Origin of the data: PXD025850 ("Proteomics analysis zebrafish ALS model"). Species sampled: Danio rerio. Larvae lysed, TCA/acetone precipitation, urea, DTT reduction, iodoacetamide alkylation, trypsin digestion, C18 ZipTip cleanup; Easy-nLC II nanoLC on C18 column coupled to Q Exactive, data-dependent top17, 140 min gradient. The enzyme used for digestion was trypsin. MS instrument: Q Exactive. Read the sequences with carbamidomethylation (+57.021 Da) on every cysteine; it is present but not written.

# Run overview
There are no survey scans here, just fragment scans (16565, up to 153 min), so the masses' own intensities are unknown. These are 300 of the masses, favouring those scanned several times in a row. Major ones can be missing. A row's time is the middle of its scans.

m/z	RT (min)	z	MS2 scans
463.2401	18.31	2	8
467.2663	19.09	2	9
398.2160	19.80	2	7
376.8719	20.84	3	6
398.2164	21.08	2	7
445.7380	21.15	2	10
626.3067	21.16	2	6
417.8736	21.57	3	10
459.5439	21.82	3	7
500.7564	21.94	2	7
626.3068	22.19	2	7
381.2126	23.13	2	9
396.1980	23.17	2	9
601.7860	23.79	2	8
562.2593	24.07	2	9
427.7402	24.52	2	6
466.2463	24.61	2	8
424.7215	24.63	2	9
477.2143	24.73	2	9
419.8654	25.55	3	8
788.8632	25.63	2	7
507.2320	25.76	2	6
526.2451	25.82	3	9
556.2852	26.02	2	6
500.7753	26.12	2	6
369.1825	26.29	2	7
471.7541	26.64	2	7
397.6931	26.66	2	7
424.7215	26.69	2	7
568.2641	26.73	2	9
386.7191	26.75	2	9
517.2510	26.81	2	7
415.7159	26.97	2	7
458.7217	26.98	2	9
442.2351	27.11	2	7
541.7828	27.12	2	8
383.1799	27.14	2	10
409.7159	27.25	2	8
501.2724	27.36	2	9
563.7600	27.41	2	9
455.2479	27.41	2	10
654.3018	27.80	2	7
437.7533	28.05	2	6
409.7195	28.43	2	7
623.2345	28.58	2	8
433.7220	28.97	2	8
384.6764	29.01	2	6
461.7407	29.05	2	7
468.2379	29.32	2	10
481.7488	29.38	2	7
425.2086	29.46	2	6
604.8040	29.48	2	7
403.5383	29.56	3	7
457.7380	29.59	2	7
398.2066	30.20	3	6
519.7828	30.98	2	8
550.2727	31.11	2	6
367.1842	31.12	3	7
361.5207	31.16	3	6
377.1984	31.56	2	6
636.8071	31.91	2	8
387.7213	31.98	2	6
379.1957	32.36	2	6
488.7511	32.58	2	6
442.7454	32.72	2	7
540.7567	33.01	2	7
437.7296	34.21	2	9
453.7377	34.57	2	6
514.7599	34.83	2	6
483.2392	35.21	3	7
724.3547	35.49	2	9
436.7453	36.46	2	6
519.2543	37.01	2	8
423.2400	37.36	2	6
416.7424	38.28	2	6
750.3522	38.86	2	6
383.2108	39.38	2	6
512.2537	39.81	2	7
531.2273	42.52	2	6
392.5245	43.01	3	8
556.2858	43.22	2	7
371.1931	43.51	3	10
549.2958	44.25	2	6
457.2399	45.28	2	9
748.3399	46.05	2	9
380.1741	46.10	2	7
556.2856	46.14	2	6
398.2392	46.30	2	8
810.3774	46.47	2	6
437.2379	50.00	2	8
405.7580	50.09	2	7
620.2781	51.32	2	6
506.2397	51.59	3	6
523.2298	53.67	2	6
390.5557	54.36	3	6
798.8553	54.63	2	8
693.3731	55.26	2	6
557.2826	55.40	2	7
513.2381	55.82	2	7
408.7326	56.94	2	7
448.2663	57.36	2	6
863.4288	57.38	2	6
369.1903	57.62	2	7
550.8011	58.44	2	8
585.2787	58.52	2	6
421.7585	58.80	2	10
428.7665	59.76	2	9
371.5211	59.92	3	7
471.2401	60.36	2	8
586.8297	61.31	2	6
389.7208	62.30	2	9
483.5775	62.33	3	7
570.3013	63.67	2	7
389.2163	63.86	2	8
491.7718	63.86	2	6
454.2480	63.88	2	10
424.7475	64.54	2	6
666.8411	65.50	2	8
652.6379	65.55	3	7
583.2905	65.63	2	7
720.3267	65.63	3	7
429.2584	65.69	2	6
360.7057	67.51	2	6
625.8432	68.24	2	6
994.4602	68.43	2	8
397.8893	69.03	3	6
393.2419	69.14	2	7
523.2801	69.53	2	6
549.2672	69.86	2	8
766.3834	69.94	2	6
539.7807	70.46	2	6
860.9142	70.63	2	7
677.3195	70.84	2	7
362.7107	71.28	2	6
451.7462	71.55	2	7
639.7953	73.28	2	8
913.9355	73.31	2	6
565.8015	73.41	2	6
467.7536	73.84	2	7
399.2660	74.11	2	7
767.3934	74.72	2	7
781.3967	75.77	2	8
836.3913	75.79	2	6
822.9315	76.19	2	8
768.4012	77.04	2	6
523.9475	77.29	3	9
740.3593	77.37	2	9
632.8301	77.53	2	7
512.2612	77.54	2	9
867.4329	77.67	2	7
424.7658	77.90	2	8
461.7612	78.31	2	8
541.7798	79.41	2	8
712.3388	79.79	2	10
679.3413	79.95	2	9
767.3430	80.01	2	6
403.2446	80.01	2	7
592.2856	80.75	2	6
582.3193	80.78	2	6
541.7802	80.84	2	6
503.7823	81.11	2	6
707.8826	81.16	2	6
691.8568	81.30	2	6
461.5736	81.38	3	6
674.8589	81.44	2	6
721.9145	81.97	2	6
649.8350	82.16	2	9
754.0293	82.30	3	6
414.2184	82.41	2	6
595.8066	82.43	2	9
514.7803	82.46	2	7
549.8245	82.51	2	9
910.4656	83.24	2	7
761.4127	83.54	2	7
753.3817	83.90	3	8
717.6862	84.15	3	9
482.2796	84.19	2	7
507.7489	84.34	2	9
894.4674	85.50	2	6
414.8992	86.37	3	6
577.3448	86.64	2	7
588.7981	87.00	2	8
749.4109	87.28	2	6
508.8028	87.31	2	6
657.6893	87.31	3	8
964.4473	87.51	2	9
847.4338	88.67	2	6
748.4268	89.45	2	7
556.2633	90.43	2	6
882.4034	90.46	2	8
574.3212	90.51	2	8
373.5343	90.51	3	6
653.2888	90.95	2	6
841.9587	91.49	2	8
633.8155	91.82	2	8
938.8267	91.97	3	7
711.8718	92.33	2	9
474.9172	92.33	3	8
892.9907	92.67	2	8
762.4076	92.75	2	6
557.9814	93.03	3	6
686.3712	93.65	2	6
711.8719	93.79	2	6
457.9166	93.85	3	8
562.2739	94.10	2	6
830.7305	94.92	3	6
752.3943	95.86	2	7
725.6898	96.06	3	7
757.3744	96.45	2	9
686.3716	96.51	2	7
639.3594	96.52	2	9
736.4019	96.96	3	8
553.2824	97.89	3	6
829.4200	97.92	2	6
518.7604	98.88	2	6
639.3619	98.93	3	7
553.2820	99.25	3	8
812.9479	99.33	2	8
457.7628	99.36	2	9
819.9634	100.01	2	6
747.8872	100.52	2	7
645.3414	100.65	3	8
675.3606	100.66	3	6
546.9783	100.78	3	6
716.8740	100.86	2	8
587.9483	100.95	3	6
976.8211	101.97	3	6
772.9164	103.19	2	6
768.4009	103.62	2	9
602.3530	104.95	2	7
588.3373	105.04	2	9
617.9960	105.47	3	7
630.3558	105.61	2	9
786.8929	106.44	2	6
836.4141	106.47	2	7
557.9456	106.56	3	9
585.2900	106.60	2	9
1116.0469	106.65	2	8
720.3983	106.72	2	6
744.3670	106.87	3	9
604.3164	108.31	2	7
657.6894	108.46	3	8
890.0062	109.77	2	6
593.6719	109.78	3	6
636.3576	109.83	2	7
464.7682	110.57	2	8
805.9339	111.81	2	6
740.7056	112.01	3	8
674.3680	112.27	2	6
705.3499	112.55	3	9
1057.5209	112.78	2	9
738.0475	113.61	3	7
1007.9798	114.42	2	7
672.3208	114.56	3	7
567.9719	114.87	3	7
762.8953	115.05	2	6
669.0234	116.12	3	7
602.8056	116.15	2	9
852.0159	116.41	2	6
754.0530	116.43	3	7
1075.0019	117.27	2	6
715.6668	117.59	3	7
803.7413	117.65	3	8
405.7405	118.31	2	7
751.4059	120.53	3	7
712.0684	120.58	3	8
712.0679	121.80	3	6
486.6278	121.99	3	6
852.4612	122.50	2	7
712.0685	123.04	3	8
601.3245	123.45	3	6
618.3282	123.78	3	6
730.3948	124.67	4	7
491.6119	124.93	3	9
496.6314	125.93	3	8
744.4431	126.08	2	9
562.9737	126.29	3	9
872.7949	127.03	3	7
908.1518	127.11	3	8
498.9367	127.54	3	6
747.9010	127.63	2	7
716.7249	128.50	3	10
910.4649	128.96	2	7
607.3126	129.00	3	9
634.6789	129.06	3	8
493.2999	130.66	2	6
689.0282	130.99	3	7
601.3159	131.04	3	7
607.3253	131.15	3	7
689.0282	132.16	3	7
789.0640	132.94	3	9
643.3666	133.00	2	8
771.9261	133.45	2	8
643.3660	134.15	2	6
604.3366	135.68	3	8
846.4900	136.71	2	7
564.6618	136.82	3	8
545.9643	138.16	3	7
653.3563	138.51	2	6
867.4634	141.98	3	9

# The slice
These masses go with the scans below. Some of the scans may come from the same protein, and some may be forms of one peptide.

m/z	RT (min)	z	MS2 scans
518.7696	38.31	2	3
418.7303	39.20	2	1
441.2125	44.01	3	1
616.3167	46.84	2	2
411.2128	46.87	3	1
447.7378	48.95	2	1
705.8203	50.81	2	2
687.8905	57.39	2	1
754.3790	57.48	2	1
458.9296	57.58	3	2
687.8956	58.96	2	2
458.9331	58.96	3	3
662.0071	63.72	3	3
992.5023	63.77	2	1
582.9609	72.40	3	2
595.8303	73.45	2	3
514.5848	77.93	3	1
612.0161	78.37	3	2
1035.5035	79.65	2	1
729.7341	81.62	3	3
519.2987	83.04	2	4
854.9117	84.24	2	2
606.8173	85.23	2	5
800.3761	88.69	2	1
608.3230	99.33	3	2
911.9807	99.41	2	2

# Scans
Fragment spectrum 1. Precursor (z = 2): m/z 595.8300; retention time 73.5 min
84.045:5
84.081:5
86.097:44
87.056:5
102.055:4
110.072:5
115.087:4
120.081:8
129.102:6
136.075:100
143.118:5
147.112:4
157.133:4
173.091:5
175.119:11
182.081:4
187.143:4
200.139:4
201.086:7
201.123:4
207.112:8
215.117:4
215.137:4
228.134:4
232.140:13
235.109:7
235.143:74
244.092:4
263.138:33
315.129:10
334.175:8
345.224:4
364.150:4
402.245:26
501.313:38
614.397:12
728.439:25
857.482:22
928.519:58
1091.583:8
Assignments: 175.119 is y1 +R; 232.140 is y2 +G; 345.224 is y3 +I; 402.245 is y4 +G; 501.313 is y5 +V; 614.397 is y6 +I; 728.439 is y7 +N; 857.482 is y8 +E; 928.519 is y9 +A; 1091.583 is y10 +Y; 263.138 is b2 +VY; 334.175 is b3 +A; 235.143 is a2; 173.091 is int. AE-28; 200.139 is int. NI-28; 201.086 is int. AE; 207.112 is int. YA-28; 228.134 is int. NI; 235.109 is int. YA; 244.092 is int. EN; 315.129 is int. AEN; 364.150 is int. YAE; 84.045 is Imm-E-18; 86.097 is Imm-L/I; 87.056 is Imm-N; 102.055 is Imm-E; 136.075 is Imm-Y
Rank 1: VYAENIVGIGR (99%)
From: Titin isoform X4 (ttn.1, A0AC58GHI6)

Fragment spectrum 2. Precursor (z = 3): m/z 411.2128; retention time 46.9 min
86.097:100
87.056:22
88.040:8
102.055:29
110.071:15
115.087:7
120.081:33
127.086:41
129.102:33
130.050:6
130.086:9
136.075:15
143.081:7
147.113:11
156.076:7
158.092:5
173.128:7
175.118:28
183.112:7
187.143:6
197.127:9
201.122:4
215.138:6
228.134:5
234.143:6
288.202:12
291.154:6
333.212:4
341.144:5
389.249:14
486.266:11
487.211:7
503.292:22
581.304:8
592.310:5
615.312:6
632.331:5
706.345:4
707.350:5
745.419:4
Assignments: 175.118 is y1 +R; 288.202 is y2 +I; 389.249 is y3 +T; 503.292 is y4 +N; 632.331 is y5 +E; 745.419 is y6 +L; 487.211 is b4; 158.092 is y1-17; 486.266 is y4-17; 615.312 is y5-17; 341.144 is b3-17; 87.056 is a1; 187.143 is int. TI-28; 197.127 is int. TI-18; 215.138 is int. TI; 86.097 is Imm-L/I; 88.040 is Imm-D; 102.055 is Imm-E
Rank 1: NDKELENTIR (99%)
From: Titin isoform X4 (ttn.1, A0AC58GHI6)

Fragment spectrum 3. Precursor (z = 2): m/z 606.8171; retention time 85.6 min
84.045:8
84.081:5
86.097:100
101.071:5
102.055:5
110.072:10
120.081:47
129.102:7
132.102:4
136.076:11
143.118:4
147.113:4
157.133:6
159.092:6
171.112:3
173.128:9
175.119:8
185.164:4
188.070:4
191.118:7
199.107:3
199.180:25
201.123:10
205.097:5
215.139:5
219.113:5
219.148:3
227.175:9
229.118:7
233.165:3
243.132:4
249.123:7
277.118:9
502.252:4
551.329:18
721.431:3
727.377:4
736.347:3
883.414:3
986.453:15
Assignments: 175.119 is y1 +R; 727.377 is y5; 986.453 is y8 +SGD; 227.175 is b2 +LL; 199.180 is a2; 173.128 is int. LS-28; 201.123 is int. LS; 84.045 is Imm-E-18; 86.097 is Imm-L/I; 102.055 is Imm-E; 120.081 is Imm-F; 136.076 is Imm-Y
Rank 1: LLSGDEYIFR (90%)
From: Titin isoform X4 (ttn.1, A0AC58GHI6)

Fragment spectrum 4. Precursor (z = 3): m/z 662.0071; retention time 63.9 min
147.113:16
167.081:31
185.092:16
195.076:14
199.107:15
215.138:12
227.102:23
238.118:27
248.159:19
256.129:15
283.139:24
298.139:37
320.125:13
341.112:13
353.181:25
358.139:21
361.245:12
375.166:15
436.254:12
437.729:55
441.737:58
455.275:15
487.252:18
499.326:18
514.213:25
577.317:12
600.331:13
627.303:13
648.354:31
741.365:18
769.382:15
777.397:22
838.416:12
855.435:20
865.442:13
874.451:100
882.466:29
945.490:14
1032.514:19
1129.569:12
Assignments: 147.113 is y1 +K; 248.159 is y2 +T; 361.245 is y3 +I; 577.317 is y5 +SE; 648.354 is y6 +A; 777.397 is y7 +E; 874.451 is y8 +P; 437.729 is y8^2; 945.490 is y9 +A; 1032.514 is y10 +S; 1129.569 is y11 +P; 375.166 is b3 +NPY; 855.435 is b8; 195.076 is b2-17; 358.139 is b3-17; 838.416 is b8-17; 167.081 is int. PS-18; 185.092 is int. PS; 199.107 is int. PE-28; 215.138 is int. IT; 227.102 is int. PE; 238.118 is int. PSA-18; 256.129 is int. PSA; 298.139 is int. APE; 353.181 is int. PPSA; 514.213 is int. PEASE
Rank 1: NPYKPPSAPSAPEASEITK (99%)
From: Titin isoform X4 (ttn.1, A0AC58GHI6)

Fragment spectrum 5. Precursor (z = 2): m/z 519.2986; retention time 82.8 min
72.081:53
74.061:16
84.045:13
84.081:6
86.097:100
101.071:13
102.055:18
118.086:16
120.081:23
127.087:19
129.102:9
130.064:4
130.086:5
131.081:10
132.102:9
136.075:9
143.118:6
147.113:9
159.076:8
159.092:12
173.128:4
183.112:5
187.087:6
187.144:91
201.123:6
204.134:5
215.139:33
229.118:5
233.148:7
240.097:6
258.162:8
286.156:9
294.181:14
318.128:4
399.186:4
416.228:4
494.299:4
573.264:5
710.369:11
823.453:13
Assignments: 147.113 is y1 +K; 294.181 is y2 +F; 494.299 is y4 +TV; 710.369 is y6 +TD; 823.453 is y7 +I; 215.139 is b2 +TL; 129.102 is y1-18; 130.086 is y1-17; 74.061 is a1; 187.144 is a2; 173.128 is int. TV-28; 183.112 is int. TV-18; 201.123 is int. TV; 318.128 is int. TDT; 72.081 is Imm-V; 84.081 is Imm-K-17; 86.097 is Imm-L/I; 120.081 is Imm-F
Rank 1: TLITDTVFK (99%)
From: Titin isoform X4 (ttn.1, A0AC58GHI6)

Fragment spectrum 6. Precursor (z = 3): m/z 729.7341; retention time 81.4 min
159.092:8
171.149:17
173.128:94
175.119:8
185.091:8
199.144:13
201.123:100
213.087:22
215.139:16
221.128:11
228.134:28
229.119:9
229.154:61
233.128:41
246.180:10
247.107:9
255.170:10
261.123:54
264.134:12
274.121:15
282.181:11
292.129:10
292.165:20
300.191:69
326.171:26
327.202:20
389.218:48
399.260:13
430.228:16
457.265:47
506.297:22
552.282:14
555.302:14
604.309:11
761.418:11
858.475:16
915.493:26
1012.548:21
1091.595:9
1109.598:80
Assignments: 246.180 is y2 +VK; 506.297 is y4 +PY; 761.418 is y7 +PGT; 858.475 is y8 +P; 915.493 is y9 +G; 1012.548 is y10 +P; 1109.598 is y11 +P; 555.302 is y11^2; 201.123 is b2 +SI; 300.191 is b3 +V; 399.260 is b4 +V; 229.154 is y2-17; 1091.595 is y11-18; 282.181 is b3-18; 173.128 is a2; 171.149 is int. VV-28; 199.144 is int. VV; 228.134 is int. VQ; 233.128 is int. YP-28; 261.123 is int. YP; 264.134 is int. QY-28; 292.129 is int. QY; 292.165 is int. YK; 327.202 is int. VVQ; 389.218 is int. PYK; 552.282 is int. YPYK
Rank 1: SIVVQYPYKPPGPPGTPYVK (99%)
From: Titin isoform X4 (ttn.1, A0AC58GHI6)

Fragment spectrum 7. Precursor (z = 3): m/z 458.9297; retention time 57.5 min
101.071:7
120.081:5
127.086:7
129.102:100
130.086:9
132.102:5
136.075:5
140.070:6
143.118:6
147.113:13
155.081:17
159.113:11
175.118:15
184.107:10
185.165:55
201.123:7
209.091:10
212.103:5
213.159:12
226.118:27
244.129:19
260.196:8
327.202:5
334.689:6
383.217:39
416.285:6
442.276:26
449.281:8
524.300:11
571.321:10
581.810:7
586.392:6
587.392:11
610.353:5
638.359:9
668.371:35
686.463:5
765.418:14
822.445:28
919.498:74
Assignments: 175.118 is y1 +R; 442.276 is y4 +GPL; 571.321 is y5 +E; 668.371 is y6 +P; 334.689 is y6^2; 765.418 is y7 +P; 383.217 is y7^2; 822.445 is y8 +G; 919.498 is y9 +P; 524.300 is y10^2 +K; 581.810 is y11^2 +D; 638.359 is y12^2 +L; 213.159 is b2 +VL; 610.353 is b6; 185.165 is a2; 127.086 is int. PG-28; 155.081 is int. PG; 244.129 is int. DK
Rank 1: VLDKPGPPEGPLR (99%)
From: Titin isoform X4 (ttn.1, A0AC58GHI6)

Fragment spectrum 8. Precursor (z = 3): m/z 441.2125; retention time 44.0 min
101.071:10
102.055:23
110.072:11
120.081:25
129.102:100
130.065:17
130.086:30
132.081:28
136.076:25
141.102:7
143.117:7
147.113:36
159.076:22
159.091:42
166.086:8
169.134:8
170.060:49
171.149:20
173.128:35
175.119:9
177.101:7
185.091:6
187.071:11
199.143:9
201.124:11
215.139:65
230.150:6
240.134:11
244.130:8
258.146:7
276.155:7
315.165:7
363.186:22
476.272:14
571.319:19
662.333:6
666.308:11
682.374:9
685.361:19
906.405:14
Assignments: 147.113 is y1 +K; 276.155 is y2 +E; 363.186 is y3 +S; 476.272 is y4 +L; 662.333 is y6 +GE; 906.405 is y8 +DE; 129.102 is y1-18; 130.086 is y1-17; 258.146 is y2-18; 102.055 is Imm-E; 159.091 is Imm-W
Rank 1: WTKDEGELSEK (98%)
From: Titin isoform X4 (ttn.1, A0AC58GHI6)

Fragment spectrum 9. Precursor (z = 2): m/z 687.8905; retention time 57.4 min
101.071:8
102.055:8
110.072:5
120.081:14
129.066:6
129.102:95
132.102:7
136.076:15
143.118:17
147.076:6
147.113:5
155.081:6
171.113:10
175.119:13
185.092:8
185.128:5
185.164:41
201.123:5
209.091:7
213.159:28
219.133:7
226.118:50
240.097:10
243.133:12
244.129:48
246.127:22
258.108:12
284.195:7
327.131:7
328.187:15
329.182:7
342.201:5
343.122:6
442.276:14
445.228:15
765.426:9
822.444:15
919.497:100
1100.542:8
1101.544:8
The same neutral mass as scan 7, in a different charge state and at about the same time. Shared peaks include scan 7's b2, y1, y4, y7, y8 and y9.
Assignments: 175.119 is y1 +R; 442.276 is y4 +GPL; 765.426 is y7 +PPE; 822.444 is y8 +G; 919.497 is y9 +P; 213.159 is b2 +VL; 328.187 is b3 +D; 185.164 is a2; 102.055 is Imm-E
Rank 1: VLDKPGPPEGPLR (99%)
From: Titin isoform X4 (ttn.1, A0AC58GHI6)

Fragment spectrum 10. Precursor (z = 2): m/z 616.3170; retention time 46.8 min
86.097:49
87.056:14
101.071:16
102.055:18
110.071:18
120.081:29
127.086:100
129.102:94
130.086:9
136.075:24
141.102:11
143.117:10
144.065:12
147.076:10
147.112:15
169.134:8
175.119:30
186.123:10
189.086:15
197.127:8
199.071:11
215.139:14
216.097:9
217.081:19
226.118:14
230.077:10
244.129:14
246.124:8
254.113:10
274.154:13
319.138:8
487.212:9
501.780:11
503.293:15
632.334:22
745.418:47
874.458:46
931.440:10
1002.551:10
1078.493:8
The same neutral mass as scan 2, at another charge and at about the same time. The peaks in common include scan 2's b4, y1, y4, y5 and y6.
Assignments: 175.119 is y1 +R; 503.293 is y4 +NTI; 632.334 is y5 +E; 745.418 is y6 +L; 874.458 is y7 +E; 1002.551 is y8 +K; 501.780 is y8^2; 230.077 is b2 +ND; 487.212 is b4 +KE; 87.056 is a1; 86.097 is Imm-L/I; 102.055 is Imm-E
Rank 1: NDKELENTIR (99%)
From: Titin isoform X4 (ttn.1, A0AC58GHI6)

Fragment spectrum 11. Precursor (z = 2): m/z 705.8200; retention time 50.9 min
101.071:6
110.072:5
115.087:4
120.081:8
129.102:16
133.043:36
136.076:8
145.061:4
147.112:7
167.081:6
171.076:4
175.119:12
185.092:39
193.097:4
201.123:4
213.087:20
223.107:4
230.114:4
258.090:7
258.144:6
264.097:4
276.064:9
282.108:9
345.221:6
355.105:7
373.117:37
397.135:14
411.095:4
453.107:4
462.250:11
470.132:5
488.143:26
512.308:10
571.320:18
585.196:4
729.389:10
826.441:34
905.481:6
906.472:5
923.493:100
Assignments: 175.119 is y1 +R; 345.221 is y3 +AV; 571.320 is y5 +PE; 729.389 is y7 +GT; 826.441 is y8 +P; 923.493 is y9 +P; 462.250 is y9^2; 213.087 is b2 +DP; 373.117 is b3 +C; 488.143 is b4 +D; 585.196 is b5 +P; 905.481 is y9-18; 906.472 is y9-17; 355.105 is b3-18; 470.132 is b4-18; 185.092 is a2; 258.090 is int. PC; 276.064 is int. CD; 133.043 is Imm-C(cam)
Rank 1: DPCDPPGTPEAVR (99%)
From: Titin isoform X4 (ttn.1, A0AC58GHI6)

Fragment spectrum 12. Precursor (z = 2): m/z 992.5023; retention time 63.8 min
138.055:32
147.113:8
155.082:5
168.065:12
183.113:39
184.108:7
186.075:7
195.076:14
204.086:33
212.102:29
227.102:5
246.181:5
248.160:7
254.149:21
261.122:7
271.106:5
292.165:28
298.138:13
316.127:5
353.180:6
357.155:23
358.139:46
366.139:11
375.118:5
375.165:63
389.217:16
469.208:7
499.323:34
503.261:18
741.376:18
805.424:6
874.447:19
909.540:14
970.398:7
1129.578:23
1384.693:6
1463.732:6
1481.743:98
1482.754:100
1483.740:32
The same neutral mass as scan 4, in a different charge state and at about the same time. The peaks in common include scan 4's b3, y1, y2, y8 and y11.
Assignments: 147.113 is y1 +K; 248.160 is y2 +T; 874.447 is y8; 1129.578 is y11 +PSA; 1384.693 is y14 +PSA; 1481.743 is y15 +P; 741.376 is y15^2; 805.424 is y16^2 +K; 212.102 is b2 +NP; 375.165 is b3 +Y; 503.261 is b4 +K; 1463.732 is y15-18; 195.076 is b2-17; 357.155 is b3-18; 358.139 is b3-17; 184.108 is a2; 227.102 is int. PE; 261.122 is int. PY; 292.165 is int. YK; 298.138 is int. APE; 353.180 is int. PPSA; 389.217 is int. PYK; 1482.754 is y15 M+1
Rank 1: NPYKPPSAPSAPEASEITK (90%)
From: Titin isoform X4 (ttn.1, A0AC58GHI6)

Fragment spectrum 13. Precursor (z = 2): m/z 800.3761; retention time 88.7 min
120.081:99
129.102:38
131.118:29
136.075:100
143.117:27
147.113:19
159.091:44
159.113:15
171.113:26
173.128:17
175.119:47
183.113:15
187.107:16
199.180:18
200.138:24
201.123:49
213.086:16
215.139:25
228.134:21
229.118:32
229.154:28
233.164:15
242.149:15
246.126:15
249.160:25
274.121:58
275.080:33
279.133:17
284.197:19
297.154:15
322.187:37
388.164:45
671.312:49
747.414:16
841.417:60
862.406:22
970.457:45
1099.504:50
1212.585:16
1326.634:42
Assignments: 175.119 is y1 +R; 322.187 is y2 +F; 671.312 is y5 +GYE; 841.417 is y7 +GI; 970.457 is y8 +E; 1099.504 is y9 +E; 1212.585 is y10 +L; 1326.634 is y11 +N; 274.121 is b2 +IC; 388.164 is b3 +N; 246.126 is a2; 143.117 is int. GI-28; 171.113 is int. GI; 200.138 is int. NL-28; 228.134 is int. NL; 275.080 is int. CN; 120.081 is Imm-F; 136.075 is Imm-Y
Rank 1: ICNLEEGIGYEFR (99%)
From: Titin isoform X4 (ttn.1, A0AC58GHI6)

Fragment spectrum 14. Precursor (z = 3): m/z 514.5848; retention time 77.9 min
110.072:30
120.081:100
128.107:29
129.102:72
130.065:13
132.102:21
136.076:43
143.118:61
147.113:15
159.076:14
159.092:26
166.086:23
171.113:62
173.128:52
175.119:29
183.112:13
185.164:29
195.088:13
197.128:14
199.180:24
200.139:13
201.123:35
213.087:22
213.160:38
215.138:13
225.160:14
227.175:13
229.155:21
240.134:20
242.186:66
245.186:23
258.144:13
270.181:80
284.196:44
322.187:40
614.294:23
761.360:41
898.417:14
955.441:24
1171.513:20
Assignments: 175.119 is y1 +R; 322.187 is y2 +F; 614.294 is y4 +YE; 761.360 is y5 +F; 898.417 is y6 +H; 955.441 is y7 +G; 1171.513 is y9 +SE; 201.123 is b2 +VT; 258.144 is b3 +G; 183.112 is b2-18; 240.134 is b3-18; 173.128 is a2; 110.072 is Imm-H; 120.081 is Imm-F; 136.076 is Imm-Y
Rank 1: VTGLSEGHFYEFR (99%)
From: Titin isoform X4 (ttn.1, A0AC58GHI6)

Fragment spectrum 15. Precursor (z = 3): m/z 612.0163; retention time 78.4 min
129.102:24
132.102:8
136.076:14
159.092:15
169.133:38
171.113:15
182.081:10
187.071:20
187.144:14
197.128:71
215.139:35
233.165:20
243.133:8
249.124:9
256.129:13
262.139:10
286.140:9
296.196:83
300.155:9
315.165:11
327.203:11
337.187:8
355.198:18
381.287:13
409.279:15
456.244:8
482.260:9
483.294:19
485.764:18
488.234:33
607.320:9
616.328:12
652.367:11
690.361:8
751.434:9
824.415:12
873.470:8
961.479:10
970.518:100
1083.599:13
Assignments: 262.139 is y2 +DK; 488.234 is y4 +PE; 616.328 is y5 +K; 873.470 is y8 +GTV; 970.518 is y9 +P; 485.764 is y9^2; 1083.599 is y10 +I; 171.113 is b2 +LG; 327.203 is b4 +VG; 456.244 is b5 +E; 652.367 is b7 +PV; 751.434 is b8 +V; 129.102 is y1-18; 300.155 is y5-17^2; 256.129 is int. PGT; 286.140 is int. VGE; 296.196 is int. PVV; 337.187 is int. KPE-18; 355.198 is int. KPE; 409.279 is int. PVVI; 483.294 is int. PGTVK
Rank 1: LGVGEPVVIPGTVKPEDK (99%)
From: Titin isoform X4 (ttn.1, A0AC58GHI6)

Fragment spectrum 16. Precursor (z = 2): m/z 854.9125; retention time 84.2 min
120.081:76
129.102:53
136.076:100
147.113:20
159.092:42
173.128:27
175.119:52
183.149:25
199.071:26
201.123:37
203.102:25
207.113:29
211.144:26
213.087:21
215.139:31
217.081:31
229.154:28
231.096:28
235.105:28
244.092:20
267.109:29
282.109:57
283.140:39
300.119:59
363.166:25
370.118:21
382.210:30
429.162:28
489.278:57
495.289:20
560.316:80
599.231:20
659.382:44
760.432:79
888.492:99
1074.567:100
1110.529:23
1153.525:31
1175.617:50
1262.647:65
Assignments: 175.119 is y1 +R; 489.278 is y5; 560.316 is y6 +A; 659.382 is y7 +V; 760.432 is y8 +T; 888.492 is y9 +Q; 1074.567 is y10 +W; 1175.617 is y11 +T; 1262.647 is y12 +S; 217.081 is b2 +DT; 199.071 is b2-18; 300.119 is b3-18; 429.162 is b4-18; 173.128 is int. TV-28; 201.123 is int. TV; 203.102 is int. TT; 213.087 is int. TE-18; 231.096 is int. TE; 159.092 is Imm-W
Rank 1: DTTESTWQTVAGSVAR (99%)
From: Titin isoform X4 (ttn.1, A0AC58GHI6)

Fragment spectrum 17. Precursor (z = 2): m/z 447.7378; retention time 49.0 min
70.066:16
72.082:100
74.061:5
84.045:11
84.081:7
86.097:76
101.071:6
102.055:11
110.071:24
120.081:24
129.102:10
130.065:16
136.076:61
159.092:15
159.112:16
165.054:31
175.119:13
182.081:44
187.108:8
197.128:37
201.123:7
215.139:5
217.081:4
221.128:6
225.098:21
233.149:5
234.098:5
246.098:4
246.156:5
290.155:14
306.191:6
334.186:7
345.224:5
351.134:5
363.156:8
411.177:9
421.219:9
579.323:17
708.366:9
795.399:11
Assignments: 175.119 is y1 +R; 246.156 is y2 +A; 345.224 is y3 +V; 579.323 is y5 +SF; 708.366 is y6 +E; 795.399 is y7 +S; 187.108 is b2 +VS; 159.112 is a2; 72.082 is Imm-V; 84.045 is Imm-E-18; 102.055 is Imm-E; 120.081 is Imm-F
Rank 1: VSESFVAR (99%)
From: Titin isoform X4 (ttn.1, A0AC58GHI6)

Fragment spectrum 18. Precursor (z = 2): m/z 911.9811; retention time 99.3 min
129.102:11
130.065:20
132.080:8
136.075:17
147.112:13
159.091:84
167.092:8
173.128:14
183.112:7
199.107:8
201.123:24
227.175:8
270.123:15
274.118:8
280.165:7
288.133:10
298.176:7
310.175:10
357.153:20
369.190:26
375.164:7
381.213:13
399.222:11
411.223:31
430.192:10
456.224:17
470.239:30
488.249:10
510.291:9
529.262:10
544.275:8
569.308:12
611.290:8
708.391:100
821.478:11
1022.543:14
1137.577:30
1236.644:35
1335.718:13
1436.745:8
Assignments: 147.112 is y1 +K; 310.175 is y2 +Y; 411.223 is y3 +T; 510.291 is y4 +V; 708.391 is y6 +PT; 821.478 is y7 +I; 1022.543 is y9 +SN; 1137.577 is y10 +D; 1236.644 is y11 +V; 1335.718 is y12 +V; 201.123 is b2 +LS; 488.249 is b4 +WT; 129.102 is y1-18; 183.112 is b2-18; 369.190 is b3-18; 470.239 is b4-18; 569.308 is b5-18; 173.128 is a2; 199.107 is int. PT; 270.123 is int. WT-18; 274.118 is int. SW; 280.165 is int. PTV-18; 288.133 is int. WT; 298.176 is int. PTV; 357.153 is int. SWT-18; 375.164 is int. SWT; 399.222 is int. PTVT; 430.192 is int. DSNI; 136.075 is Imm-Y; 159.091 is Imm-W
Rank 1: LSWTVVDSNIPTVTYK (99%)
From: Titin isoform X4 (ttn.1, A0AC58GHI6)

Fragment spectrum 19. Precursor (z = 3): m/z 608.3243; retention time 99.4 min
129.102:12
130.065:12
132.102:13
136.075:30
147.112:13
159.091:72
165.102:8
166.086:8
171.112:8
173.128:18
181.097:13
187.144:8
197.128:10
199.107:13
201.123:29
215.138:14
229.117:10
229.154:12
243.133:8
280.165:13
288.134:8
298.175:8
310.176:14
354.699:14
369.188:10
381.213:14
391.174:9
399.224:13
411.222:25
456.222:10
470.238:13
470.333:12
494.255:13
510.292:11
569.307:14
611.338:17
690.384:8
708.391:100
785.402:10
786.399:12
Same neutral mass as scan 18, at another charge and at about the same time. The peaks in common include that scan's b2, y1, y2, y3, y4 and y6.
Assignments: 147.112 is y1 +K; 310.176 is y2 +Y; 411.222 is y3 +T; 510.292 is y4 +V; 611.338 is y5 +T; 708.391 is y6 +P; 354.699 is y6^2; 201.123 is b2 +LS; 129.102 is y1-18; 690.384 is y6-18; 369.188 is b3-18; 470.238 is b4-18; 569.307 is b5-18; 173.128 is a2; 171.112 is int. PT-28; 181.097 is int. PT-18; 199.107 is int. PT; 280.165 is int. PTV-18; 288.134 is int. WT; 298.175 is int. PTV; 399.224 is int. PTVT; 136.075 is Imm-Y; 159.091 is Imm-W
Rank 1: LSWTVVDSNIPTVTYK (90%)
From: Titin isoform X4 (ttn.1, A0AC58GHI6)

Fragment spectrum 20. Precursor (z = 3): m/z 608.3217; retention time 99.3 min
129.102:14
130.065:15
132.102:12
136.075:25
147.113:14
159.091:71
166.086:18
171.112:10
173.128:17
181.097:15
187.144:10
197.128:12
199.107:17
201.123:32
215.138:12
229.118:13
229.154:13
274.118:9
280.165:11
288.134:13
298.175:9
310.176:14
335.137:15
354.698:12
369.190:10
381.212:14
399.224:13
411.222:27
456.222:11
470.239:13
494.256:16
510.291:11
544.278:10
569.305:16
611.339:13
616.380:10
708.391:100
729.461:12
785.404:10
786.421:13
Same neutral mass as scan 18, at another charge and at about the same time. The peaks in common include that scan's b2, y1, y2, y3, y4 and y6.
Assignments: 147.113 is y1 +K; 310.176 is y2 +Y; 411.222 is y3 +T; 510.291 is y4 +V; 611.339 is y5 +T; 708.391 is y6 +P; 354.698 is y6^2; 201.123 is b2 +LS; 129.102 is y1-18; 369.190 is b3-18; 470.239 is b4-18; 569.305 is b5-18; 173.128 is a2; 171.112 is int. PT-28; 181.097 is int. PT-18; 199.107 is int. PT; 274.118 is int. SW; 280.165 is int. PTV-18; 288.134 is int. WT; 298.175 is int. PTV; 399.224 is int. PTVT; 136.075 is Imm-Y; 159.091 is Imm-W
Rank 1: LSWTVVDSNIPTVTYK (90%)
From: Titin isoform X4 (ttn.1, A0AC58GHI6)

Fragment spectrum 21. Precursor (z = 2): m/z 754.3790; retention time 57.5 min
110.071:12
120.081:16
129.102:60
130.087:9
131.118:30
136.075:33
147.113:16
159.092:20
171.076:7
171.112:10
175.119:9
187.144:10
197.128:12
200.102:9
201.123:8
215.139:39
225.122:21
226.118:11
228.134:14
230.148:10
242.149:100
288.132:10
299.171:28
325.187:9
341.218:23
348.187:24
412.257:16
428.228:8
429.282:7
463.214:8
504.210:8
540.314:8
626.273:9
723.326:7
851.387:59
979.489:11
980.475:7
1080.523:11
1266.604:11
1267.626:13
Assignments: 147.113 is y1 +K; 348.187 is y4 +GGS; 463.214 is y5 +D; 626.273 is y6 +Y; 851.387 is y8 +PQ; 979.489 is y9 +K; 1080.523 is y10 +T; 1266.604 is y11 +W; 242.149 is b2 +IQ; 428.228 is b3 +W; 129.102 is y1-18; 130.087 is y1-17; 225.122 is b2-17; 226.118 is int. PQ; 230.148 is int. TK; 288.132 is int. WT; 504.210 is int. PQYD; 136.075 is Imm-Y; 159.092 is Imm-W
Rank 1: IQWTKPQYDGGSK (99%)
From: Titin isoform X4 (ttn.1, A0AC58GHI6)

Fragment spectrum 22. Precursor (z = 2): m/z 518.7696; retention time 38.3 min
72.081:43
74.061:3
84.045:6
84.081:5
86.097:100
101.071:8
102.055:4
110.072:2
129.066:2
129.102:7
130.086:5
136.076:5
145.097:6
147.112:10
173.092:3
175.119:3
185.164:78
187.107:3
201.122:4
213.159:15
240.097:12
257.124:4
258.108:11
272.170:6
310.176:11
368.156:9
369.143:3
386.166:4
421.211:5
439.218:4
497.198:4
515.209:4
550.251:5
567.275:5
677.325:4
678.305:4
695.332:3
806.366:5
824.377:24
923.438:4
Assignments: 147.112 is y1 +K; 310.176 is y2 +Y; 439.218 is y3 +E; 567.275 is y4 +Q; 695.332 is y5 +Q; 824.377 is y6 +E; 923.438 is y7 +V; 213.159 is b2 +LV; 129.102 is y1-18; 130.086 is y1-17; 421.211 is y3-18; 550.251 is y4-17; 677.325 is y5-18; 678.305 is y5-17; 806.366 is y6-18; 185.164 is a2; 240.097 is int. EQ-18; 257.124 is int. QQ; 258.108 is int. EQ; 368.156 is int. EQQ-18; 386.166 is int. EQQ; 515.209 is int. EQQE; 72.081 is Imm-V; 84.045 is Imm-E-18; 84.081 is Imm-K-17; 86.097 is Imm-L/I; 101.071 is Imm-Q; 102.055 is Imm-E; 136.076 is Imm-Y
Rank 1: LVEQQEYK (99%)
From: Titin isoform X4 (ttn.1, A0AC58GHI6)

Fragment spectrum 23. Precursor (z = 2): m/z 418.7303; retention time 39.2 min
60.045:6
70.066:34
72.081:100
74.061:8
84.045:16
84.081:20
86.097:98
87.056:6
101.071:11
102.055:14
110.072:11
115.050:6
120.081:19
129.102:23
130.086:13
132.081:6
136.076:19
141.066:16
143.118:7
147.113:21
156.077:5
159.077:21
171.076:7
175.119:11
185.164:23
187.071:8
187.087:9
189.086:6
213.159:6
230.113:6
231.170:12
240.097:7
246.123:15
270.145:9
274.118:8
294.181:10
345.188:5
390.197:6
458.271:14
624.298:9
Assignments: 147.113 is y1 +K; 390.197 is y3 +NE; 624.298 is y5 +AY; 213.159 is b2 +VL; 129.102 is y1-18; 130.086 is y1-17; 185.164 is a2; 72.081 is Imm-V; 84.045 is Imm-E-18; 84.081 is Imm-K-17; 86.097 is Imm-L/I; 87.056 is Imm-N; 102.055 is Imm-E; 136.076 is Imm-Y
Rank 1: VLAYNEK (30%)
From: Titin isoform X4 (ttn.1, A0AC58GHI6), if the peptide is right

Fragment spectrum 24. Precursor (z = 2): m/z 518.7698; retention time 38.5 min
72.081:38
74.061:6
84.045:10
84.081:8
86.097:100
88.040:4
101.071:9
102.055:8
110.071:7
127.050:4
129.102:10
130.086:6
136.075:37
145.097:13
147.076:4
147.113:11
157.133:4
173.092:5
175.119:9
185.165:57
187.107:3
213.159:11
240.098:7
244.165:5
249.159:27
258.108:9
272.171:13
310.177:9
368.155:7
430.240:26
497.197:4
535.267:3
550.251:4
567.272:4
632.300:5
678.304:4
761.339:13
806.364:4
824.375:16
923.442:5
Same precursor as scan 22 and at about the same time. The peaks in common include that scan's b2, y1, y2, y4, y6 and y7.
Assignments: 147.113 is y1 +K; 310.177 is y2 +Y; 567.272 is y4 +QE; 824.375 is y6 +EQ; 923.442 is y7 +V; 213.159 is b2 +LV; 129.102 is y1-18; 130.086 is y1-17; 550.251 is y4-17; 678.304 is y5-17; 806.364 is y6-18; 185.165 is a2; 240.098 is int. EQ-18; 258.108 is int. EQ; 72.081 is Imm-V; 84.045 is Imm-E-18; 84.081 is Imm-K-17; 86.097 is Imm-L/I; 101.071 is Imm-Q; 102.055 is Imm-E; 136.075 is Imm-Y
Rank 1: LVEQQEYK (99%)
From: Titin isoform X4 (ttn.1, A0AC58GHI6)

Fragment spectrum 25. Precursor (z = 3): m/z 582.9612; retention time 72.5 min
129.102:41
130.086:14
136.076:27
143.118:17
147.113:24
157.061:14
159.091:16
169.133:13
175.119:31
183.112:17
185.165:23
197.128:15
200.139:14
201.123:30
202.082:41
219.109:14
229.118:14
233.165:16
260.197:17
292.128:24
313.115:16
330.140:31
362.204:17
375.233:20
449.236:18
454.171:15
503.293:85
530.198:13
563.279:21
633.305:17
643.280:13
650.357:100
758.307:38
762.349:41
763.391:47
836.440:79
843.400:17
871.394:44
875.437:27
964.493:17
Assignments: 147.113 is y1 +K; 362.204 is y4 +GGT; 449.236 is y5 +S; 563.279 is y6 +N; 763.391 is y8 +LS; 229.118 is b2 +LD; 643.280 is b6; 758.307 is b7 +D; 871.394 is b8 +L; 129.102 is y1-18; 130.086 is y1-17; 201.123 is a2; 843.400 is a8; 202.082 is int. SGG; 136.076 is Imm-Y
Rank 1: LDGGHYDLILSNSGGTK (99%)
From: Titin isoform X4 (ttn.1, A0AC58GHI6)
Probable second peptide in the scan: SGFIEEDELK [z=2] - 260.197 is y2; 292.128 is b3; 633.305 is y5; 762.349 is y6; 875.437 is y7

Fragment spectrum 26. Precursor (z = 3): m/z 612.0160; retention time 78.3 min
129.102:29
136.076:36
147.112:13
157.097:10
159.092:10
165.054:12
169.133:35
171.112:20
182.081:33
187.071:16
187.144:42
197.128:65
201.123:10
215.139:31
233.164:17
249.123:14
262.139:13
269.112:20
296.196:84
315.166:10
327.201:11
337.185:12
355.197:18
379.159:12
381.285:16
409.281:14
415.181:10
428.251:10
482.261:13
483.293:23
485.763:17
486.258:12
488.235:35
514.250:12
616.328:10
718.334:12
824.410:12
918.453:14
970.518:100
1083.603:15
The same precursor as scan 15 and at about the same time. Recurring here: that scan's b2, b4, y2, y4, y5, y9, y9^2 and y10.
Assignments: 147.112 is y1 +K; 262.139 is y2 +D; 488.235 is y4 +PE; 616.328 is y5 +K; 970.518 is y9; 485.763 is y9^2; 1083.603 is y10 +I; 171.112 is b2 +LG; 327.201 is b4 +VG; 129.102 is y1-18; 296.196 is int. PVV; 337.185 is int. KPE-18; 355.197 is int. KPE; 409.281 is int. PVVI; 483.293 is int. PGTVK
Rank 1: LGVGEPVVIPGTVKPEDK (90%)
From: Titin isoform X4 (ttn.1, A0AC58GHI6)

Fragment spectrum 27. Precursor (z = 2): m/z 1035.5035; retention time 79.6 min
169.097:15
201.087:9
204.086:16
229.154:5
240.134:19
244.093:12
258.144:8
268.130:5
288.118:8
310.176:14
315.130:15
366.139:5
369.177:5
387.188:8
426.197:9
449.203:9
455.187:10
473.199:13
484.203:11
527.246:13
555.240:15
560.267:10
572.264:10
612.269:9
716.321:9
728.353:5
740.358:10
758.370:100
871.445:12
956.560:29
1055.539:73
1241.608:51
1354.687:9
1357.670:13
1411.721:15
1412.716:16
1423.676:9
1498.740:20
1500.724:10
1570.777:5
Assignments: 310.176 is y2 +YK; 560.267 is y4 +SY; 758.370 is y6 +PT; 871.445 is y7 +L; 1055.539 is y9 +PS; 1241.608 is y11 +GE; 1354.687 is y12 +I; 1411.721 is y13 +G; 1498.740 is y14 +S; 258.144 is b3 +VSA; 387.188 is b4 +E; 572.264 is b6 +NA; 716.321 is b8 +SG; 740.358 is y6-18; 169.097 is b2-18; 240.134 is b3-18; 369.177 is b4-18; 484.203 is b5-17; 555.240 is b6-17; 201.087 is int. AE; 244.093 is int. EN; 288.118 is int. SAE; 315.130 is int. AEN; 449.203 is int. PTSY; 612.269 is int. PTSYY; 1412.716 is y13 M+1
Rank 1: VSAENASGIGEPSLPTSYYK (99%)
From: Titin isoform X4 (ttn.1, A0AC58GHI6)

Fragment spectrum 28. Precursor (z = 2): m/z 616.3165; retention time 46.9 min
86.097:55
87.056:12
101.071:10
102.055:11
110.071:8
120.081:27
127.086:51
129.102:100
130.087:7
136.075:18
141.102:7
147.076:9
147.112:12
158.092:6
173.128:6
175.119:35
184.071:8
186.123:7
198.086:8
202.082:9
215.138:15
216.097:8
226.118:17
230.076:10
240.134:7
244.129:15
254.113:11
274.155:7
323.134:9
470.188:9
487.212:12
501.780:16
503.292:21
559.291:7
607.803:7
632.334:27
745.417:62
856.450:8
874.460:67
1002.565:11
Same precursor as scan 10 and at about the same time. The peaks in common include that scan's b2, b4, y1, y4, y5, y6, y7 and y8^2.
Assignments: 175.119 is y1 +R; 503.292 is y4 +NTI; 632.334 is y5 +E; 745.417 is y6 +L; 874.460 is y7 +E; 501.780 is y8^2 +K; 559.291 is y9^2 +D; 230.076 is b2 +ND; 487.212 is b4 +KE; 158.092 is y1-17; 856.450 is y7-18; 470.188 is b4-17; 87.056 is a1; 202.082 is a2; 607.803 is p-17^2; 198.086 is int. NT-18; 215.138 is int. TI; 216.097 is int. NT; 244.129 is int. DK; 86.097 is Imm-L/I; 102.055 is Imm-E
Rank 1: NDKELENTIR (99%)
From: Titin isoform X4 (ttn.1, A0AC58GHI6)

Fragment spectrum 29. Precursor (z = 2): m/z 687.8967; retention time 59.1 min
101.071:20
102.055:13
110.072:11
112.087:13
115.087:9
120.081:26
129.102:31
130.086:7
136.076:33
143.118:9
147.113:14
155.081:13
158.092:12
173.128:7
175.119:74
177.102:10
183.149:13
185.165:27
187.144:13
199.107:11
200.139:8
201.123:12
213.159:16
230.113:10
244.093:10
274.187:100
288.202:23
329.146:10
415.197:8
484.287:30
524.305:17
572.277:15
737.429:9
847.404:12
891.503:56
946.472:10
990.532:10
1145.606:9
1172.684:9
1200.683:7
Assignments: 175.119 is y1 +R; 288.202 is y2 +L; 737.429 is y7; 891.503 is y9 +PG; 524.305 is y10^2 +R; 213.159 is b2 +VL; 484.287 is b4 +DR; 990.532 is b10; 158.092 is y1-17; 1145.606 is y11-17; 185.165 is a2; 112.087 is Imm-R-17
Rank 1: VLDRPGPPTGPLR (99%)
From: Titin isoform X4 (ttn.1, A0AC58GHI6)

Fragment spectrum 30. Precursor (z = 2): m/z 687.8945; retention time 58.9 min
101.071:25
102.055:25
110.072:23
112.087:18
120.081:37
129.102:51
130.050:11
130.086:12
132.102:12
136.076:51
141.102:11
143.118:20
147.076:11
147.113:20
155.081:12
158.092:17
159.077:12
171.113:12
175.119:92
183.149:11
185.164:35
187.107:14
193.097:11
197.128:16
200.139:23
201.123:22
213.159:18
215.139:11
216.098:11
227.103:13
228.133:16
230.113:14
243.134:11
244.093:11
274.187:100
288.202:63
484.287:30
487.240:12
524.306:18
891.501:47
The same precursor as scan 29 and at about the same time. Shared peaks include that scan's b2, b4, y1, y2, y9 and y10^2.
Assignments: 175.119 is y1 +R; 288.202 is y2 +L; 891.501 is y9; 524.306 is y10^2 +R; 213.159 is b2 +VL; 484.287 is b4 +DR; 158.092 is y1-17; 185.164 is a2; 112.087 is Imm-R-17
Rank 1: VLDRPGPPTGPLR (90%)
From: Titin isoform X4 (ttn.1, A0AC58GHI6)

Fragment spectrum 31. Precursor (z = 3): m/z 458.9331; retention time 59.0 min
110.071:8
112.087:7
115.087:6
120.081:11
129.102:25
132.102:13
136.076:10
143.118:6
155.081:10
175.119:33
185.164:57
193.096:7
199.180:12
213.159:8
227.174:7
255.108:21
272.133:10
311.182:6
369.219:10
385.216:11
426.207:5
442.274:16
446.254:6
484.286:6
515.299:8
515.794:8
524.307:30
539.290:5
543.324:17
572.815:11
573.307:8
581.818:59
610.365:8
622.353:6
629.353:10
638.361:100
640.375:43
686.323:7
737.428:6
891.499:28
Same neutral mass as scan 29, in a different charge state and at about the same time. Shared peaks include that scan's b2, b4, y1, y7, y9 and y10^2.
Assignments: 175.119 is y1 +R; 442.274 is y4 +GPL; 543.324 is y5 +T; 640.375 is y6 +P; 737.428 is y7 +P; 369.219 is y7^2; 891.499 is y9 +PG; 446.254 is y9^2; 524.307 is y10^2 +R; 581.818 is y11^2 +D; 213.159 is b2 +VL; 484.286 is b4 +DR; 638.361 is b6 +PG; 515.299 is y10-18^2; 515.794 is y10-17^2; 572.815 is y11-18^2; 573.307 is y11-17^2; 629.353 is y12-18^2; 185.164 is a2; 610.365 is a6; 155.081 is int. PG; 272.133 is int. DR; 311.182 is int. RPG; 385.216 is int. LDR; 426.207 is int. DRPG; 112.087 is Imm-R-17
Rank 1: VLDRPGPPTGPLR (99%)
From: Titin isoform X4 (ttn.1, A0AC58GHI6)

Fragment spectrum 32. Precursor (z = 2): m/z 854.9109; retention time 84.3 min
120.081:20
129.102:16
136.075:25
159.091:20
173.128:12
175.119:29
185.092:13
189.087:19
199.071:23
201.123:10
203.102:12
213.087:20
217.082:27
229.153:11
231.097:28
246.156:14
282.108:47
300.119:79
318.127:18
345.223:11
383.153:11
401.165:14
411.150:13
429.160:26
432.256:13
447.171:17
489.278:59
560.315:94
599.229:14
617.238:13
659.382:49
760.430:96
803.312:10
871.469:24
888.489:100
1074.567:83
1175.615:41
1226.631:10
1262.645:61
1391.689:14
The same precursor as scan 16 and at about the same time. Recurring here: that scan's y5, y6, y7, y8, y9, y10, y11 and y12.
Assignments: 175.119 is y1 +R; 246.156 is y2 +A; 345.223 is y3 +V; 432.256 is y4 +S; 489.278 is y5 +G; 560.315 is y6 +A; 659.382 is y7 +V; 760.430 is y8 +T; 888.489 is y9 +Q; 1074.567 is y10 +W; 1175.615 is y11 +T; 1262.645 is y12 +S; 1391.689 is y13 +E; 217.082 is b2 +DT; 318.127 is b3 +T; 447.171 is b4 +E; 871.469 is y9-17; 199.071 is b2-18; 300.119 is b3-18; 429.160 is b4-18; 617.238 is b6-18; 803.312 is b7-18; 189.087 is a2; 173.128 is int. TV-28; 185.092 is int. TT-18; 201.123 is int. TV; 203.102 is int. TT; 213.087 is int. TE-18; 231.097 is int. TE; 159.091 is Imm-W
Rank 1: DTTESTWQTVAGSVAR (99%)
From: Titin isoform X4 (ttn.1, A0AC58GHI6)

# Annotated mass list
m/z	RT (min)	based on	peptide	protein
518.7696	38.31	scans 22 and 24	LVEQQEYK	ttn.1
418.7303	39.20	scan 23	VLAYNEK (only a guess)	ttn.1, if the peptide is right
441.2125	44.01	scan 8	WTKDEGELSEK	ttn.1
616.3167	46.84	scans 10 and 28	NDKELENTIR	ttn.1
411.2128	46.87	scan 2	NDKELENTIR	ttn.1
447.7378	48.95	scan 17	VSESFVAR	ttn.1
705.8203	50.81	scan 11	DPCDPPGTPEAVR	ttn.1
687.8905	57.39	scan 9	VLDKPGPPEGPLR	ttn.1
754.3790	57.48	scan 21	IQWTKPQYDGGSK	ttn.1
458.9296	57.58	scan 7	VLDKPGPPEGPLR	ttn.1
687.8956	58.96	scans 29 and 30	VLDRPGPPTGPLR	ttn.1
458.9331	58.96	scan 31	VLDRPGPPTGPLR	ttn.1
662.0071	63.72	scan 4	NPYKPPSAPSAPEASEITK	ttn.1
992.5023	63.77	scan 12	NPYKPPSAPSAPEASEITK	ttn.1
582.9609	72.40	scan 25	LDGGHYDLILSNSGGTK	ttn.1
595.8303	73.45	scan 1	VYAENIVGIGR	ttn.1
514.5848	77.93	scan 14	VTGLSEGHFYEFR	ttn.1
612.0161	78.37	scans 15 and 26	LGVGEPVVIPGTVKPEDK	ttn.1
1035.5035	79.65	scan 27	VSAENASGIGEPSLPTSYYK	ttn.1
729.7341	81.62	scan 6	SIVVQYPYKPPGPPGTPYVK	ttn.1
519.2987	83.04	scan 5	TLITDTVFK	ttn.1
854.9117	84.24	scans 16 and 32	DTTESTWQTVAGSVAR	ttn.1
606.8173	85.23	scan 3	LLSGDEYIFR	ttn.1
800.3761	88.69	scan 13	ICNLEEGIGYEFR	ttn.1
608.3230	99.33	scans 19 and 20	LSWTVVDSNIPTVTYK	ttn.1
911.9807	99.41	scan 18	LSWTVVDSNIPTVTYK	ttn.1

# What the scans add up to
- Scans 1, 2, 3, 4, 5, 6, 7, 8, 9, 10, 11, 12, 13, 14, 15, 16, 17, 18, 19, 20, 21, 22, 24, 25, 26, 27, 28, 29, 30, 31 and 32: 20 peptides of Titin isoform X4 (ttn.1, A0AC58GHI6). These scans cover residues 17807-17817, 17829-17841, 17972-17981, 18025-18037, 18203-18222, 18295-18302, 18311-18328, 18368-18378, 18756-18771, 18805-18824, 18867-18888, 18903-18910, 18931-18943, 19083-19099, 19107-19119, 19156-19171, 19175-19184, 19206-19224 and 19272-19284 of its 27519 residues. Scan 23 may belong here too.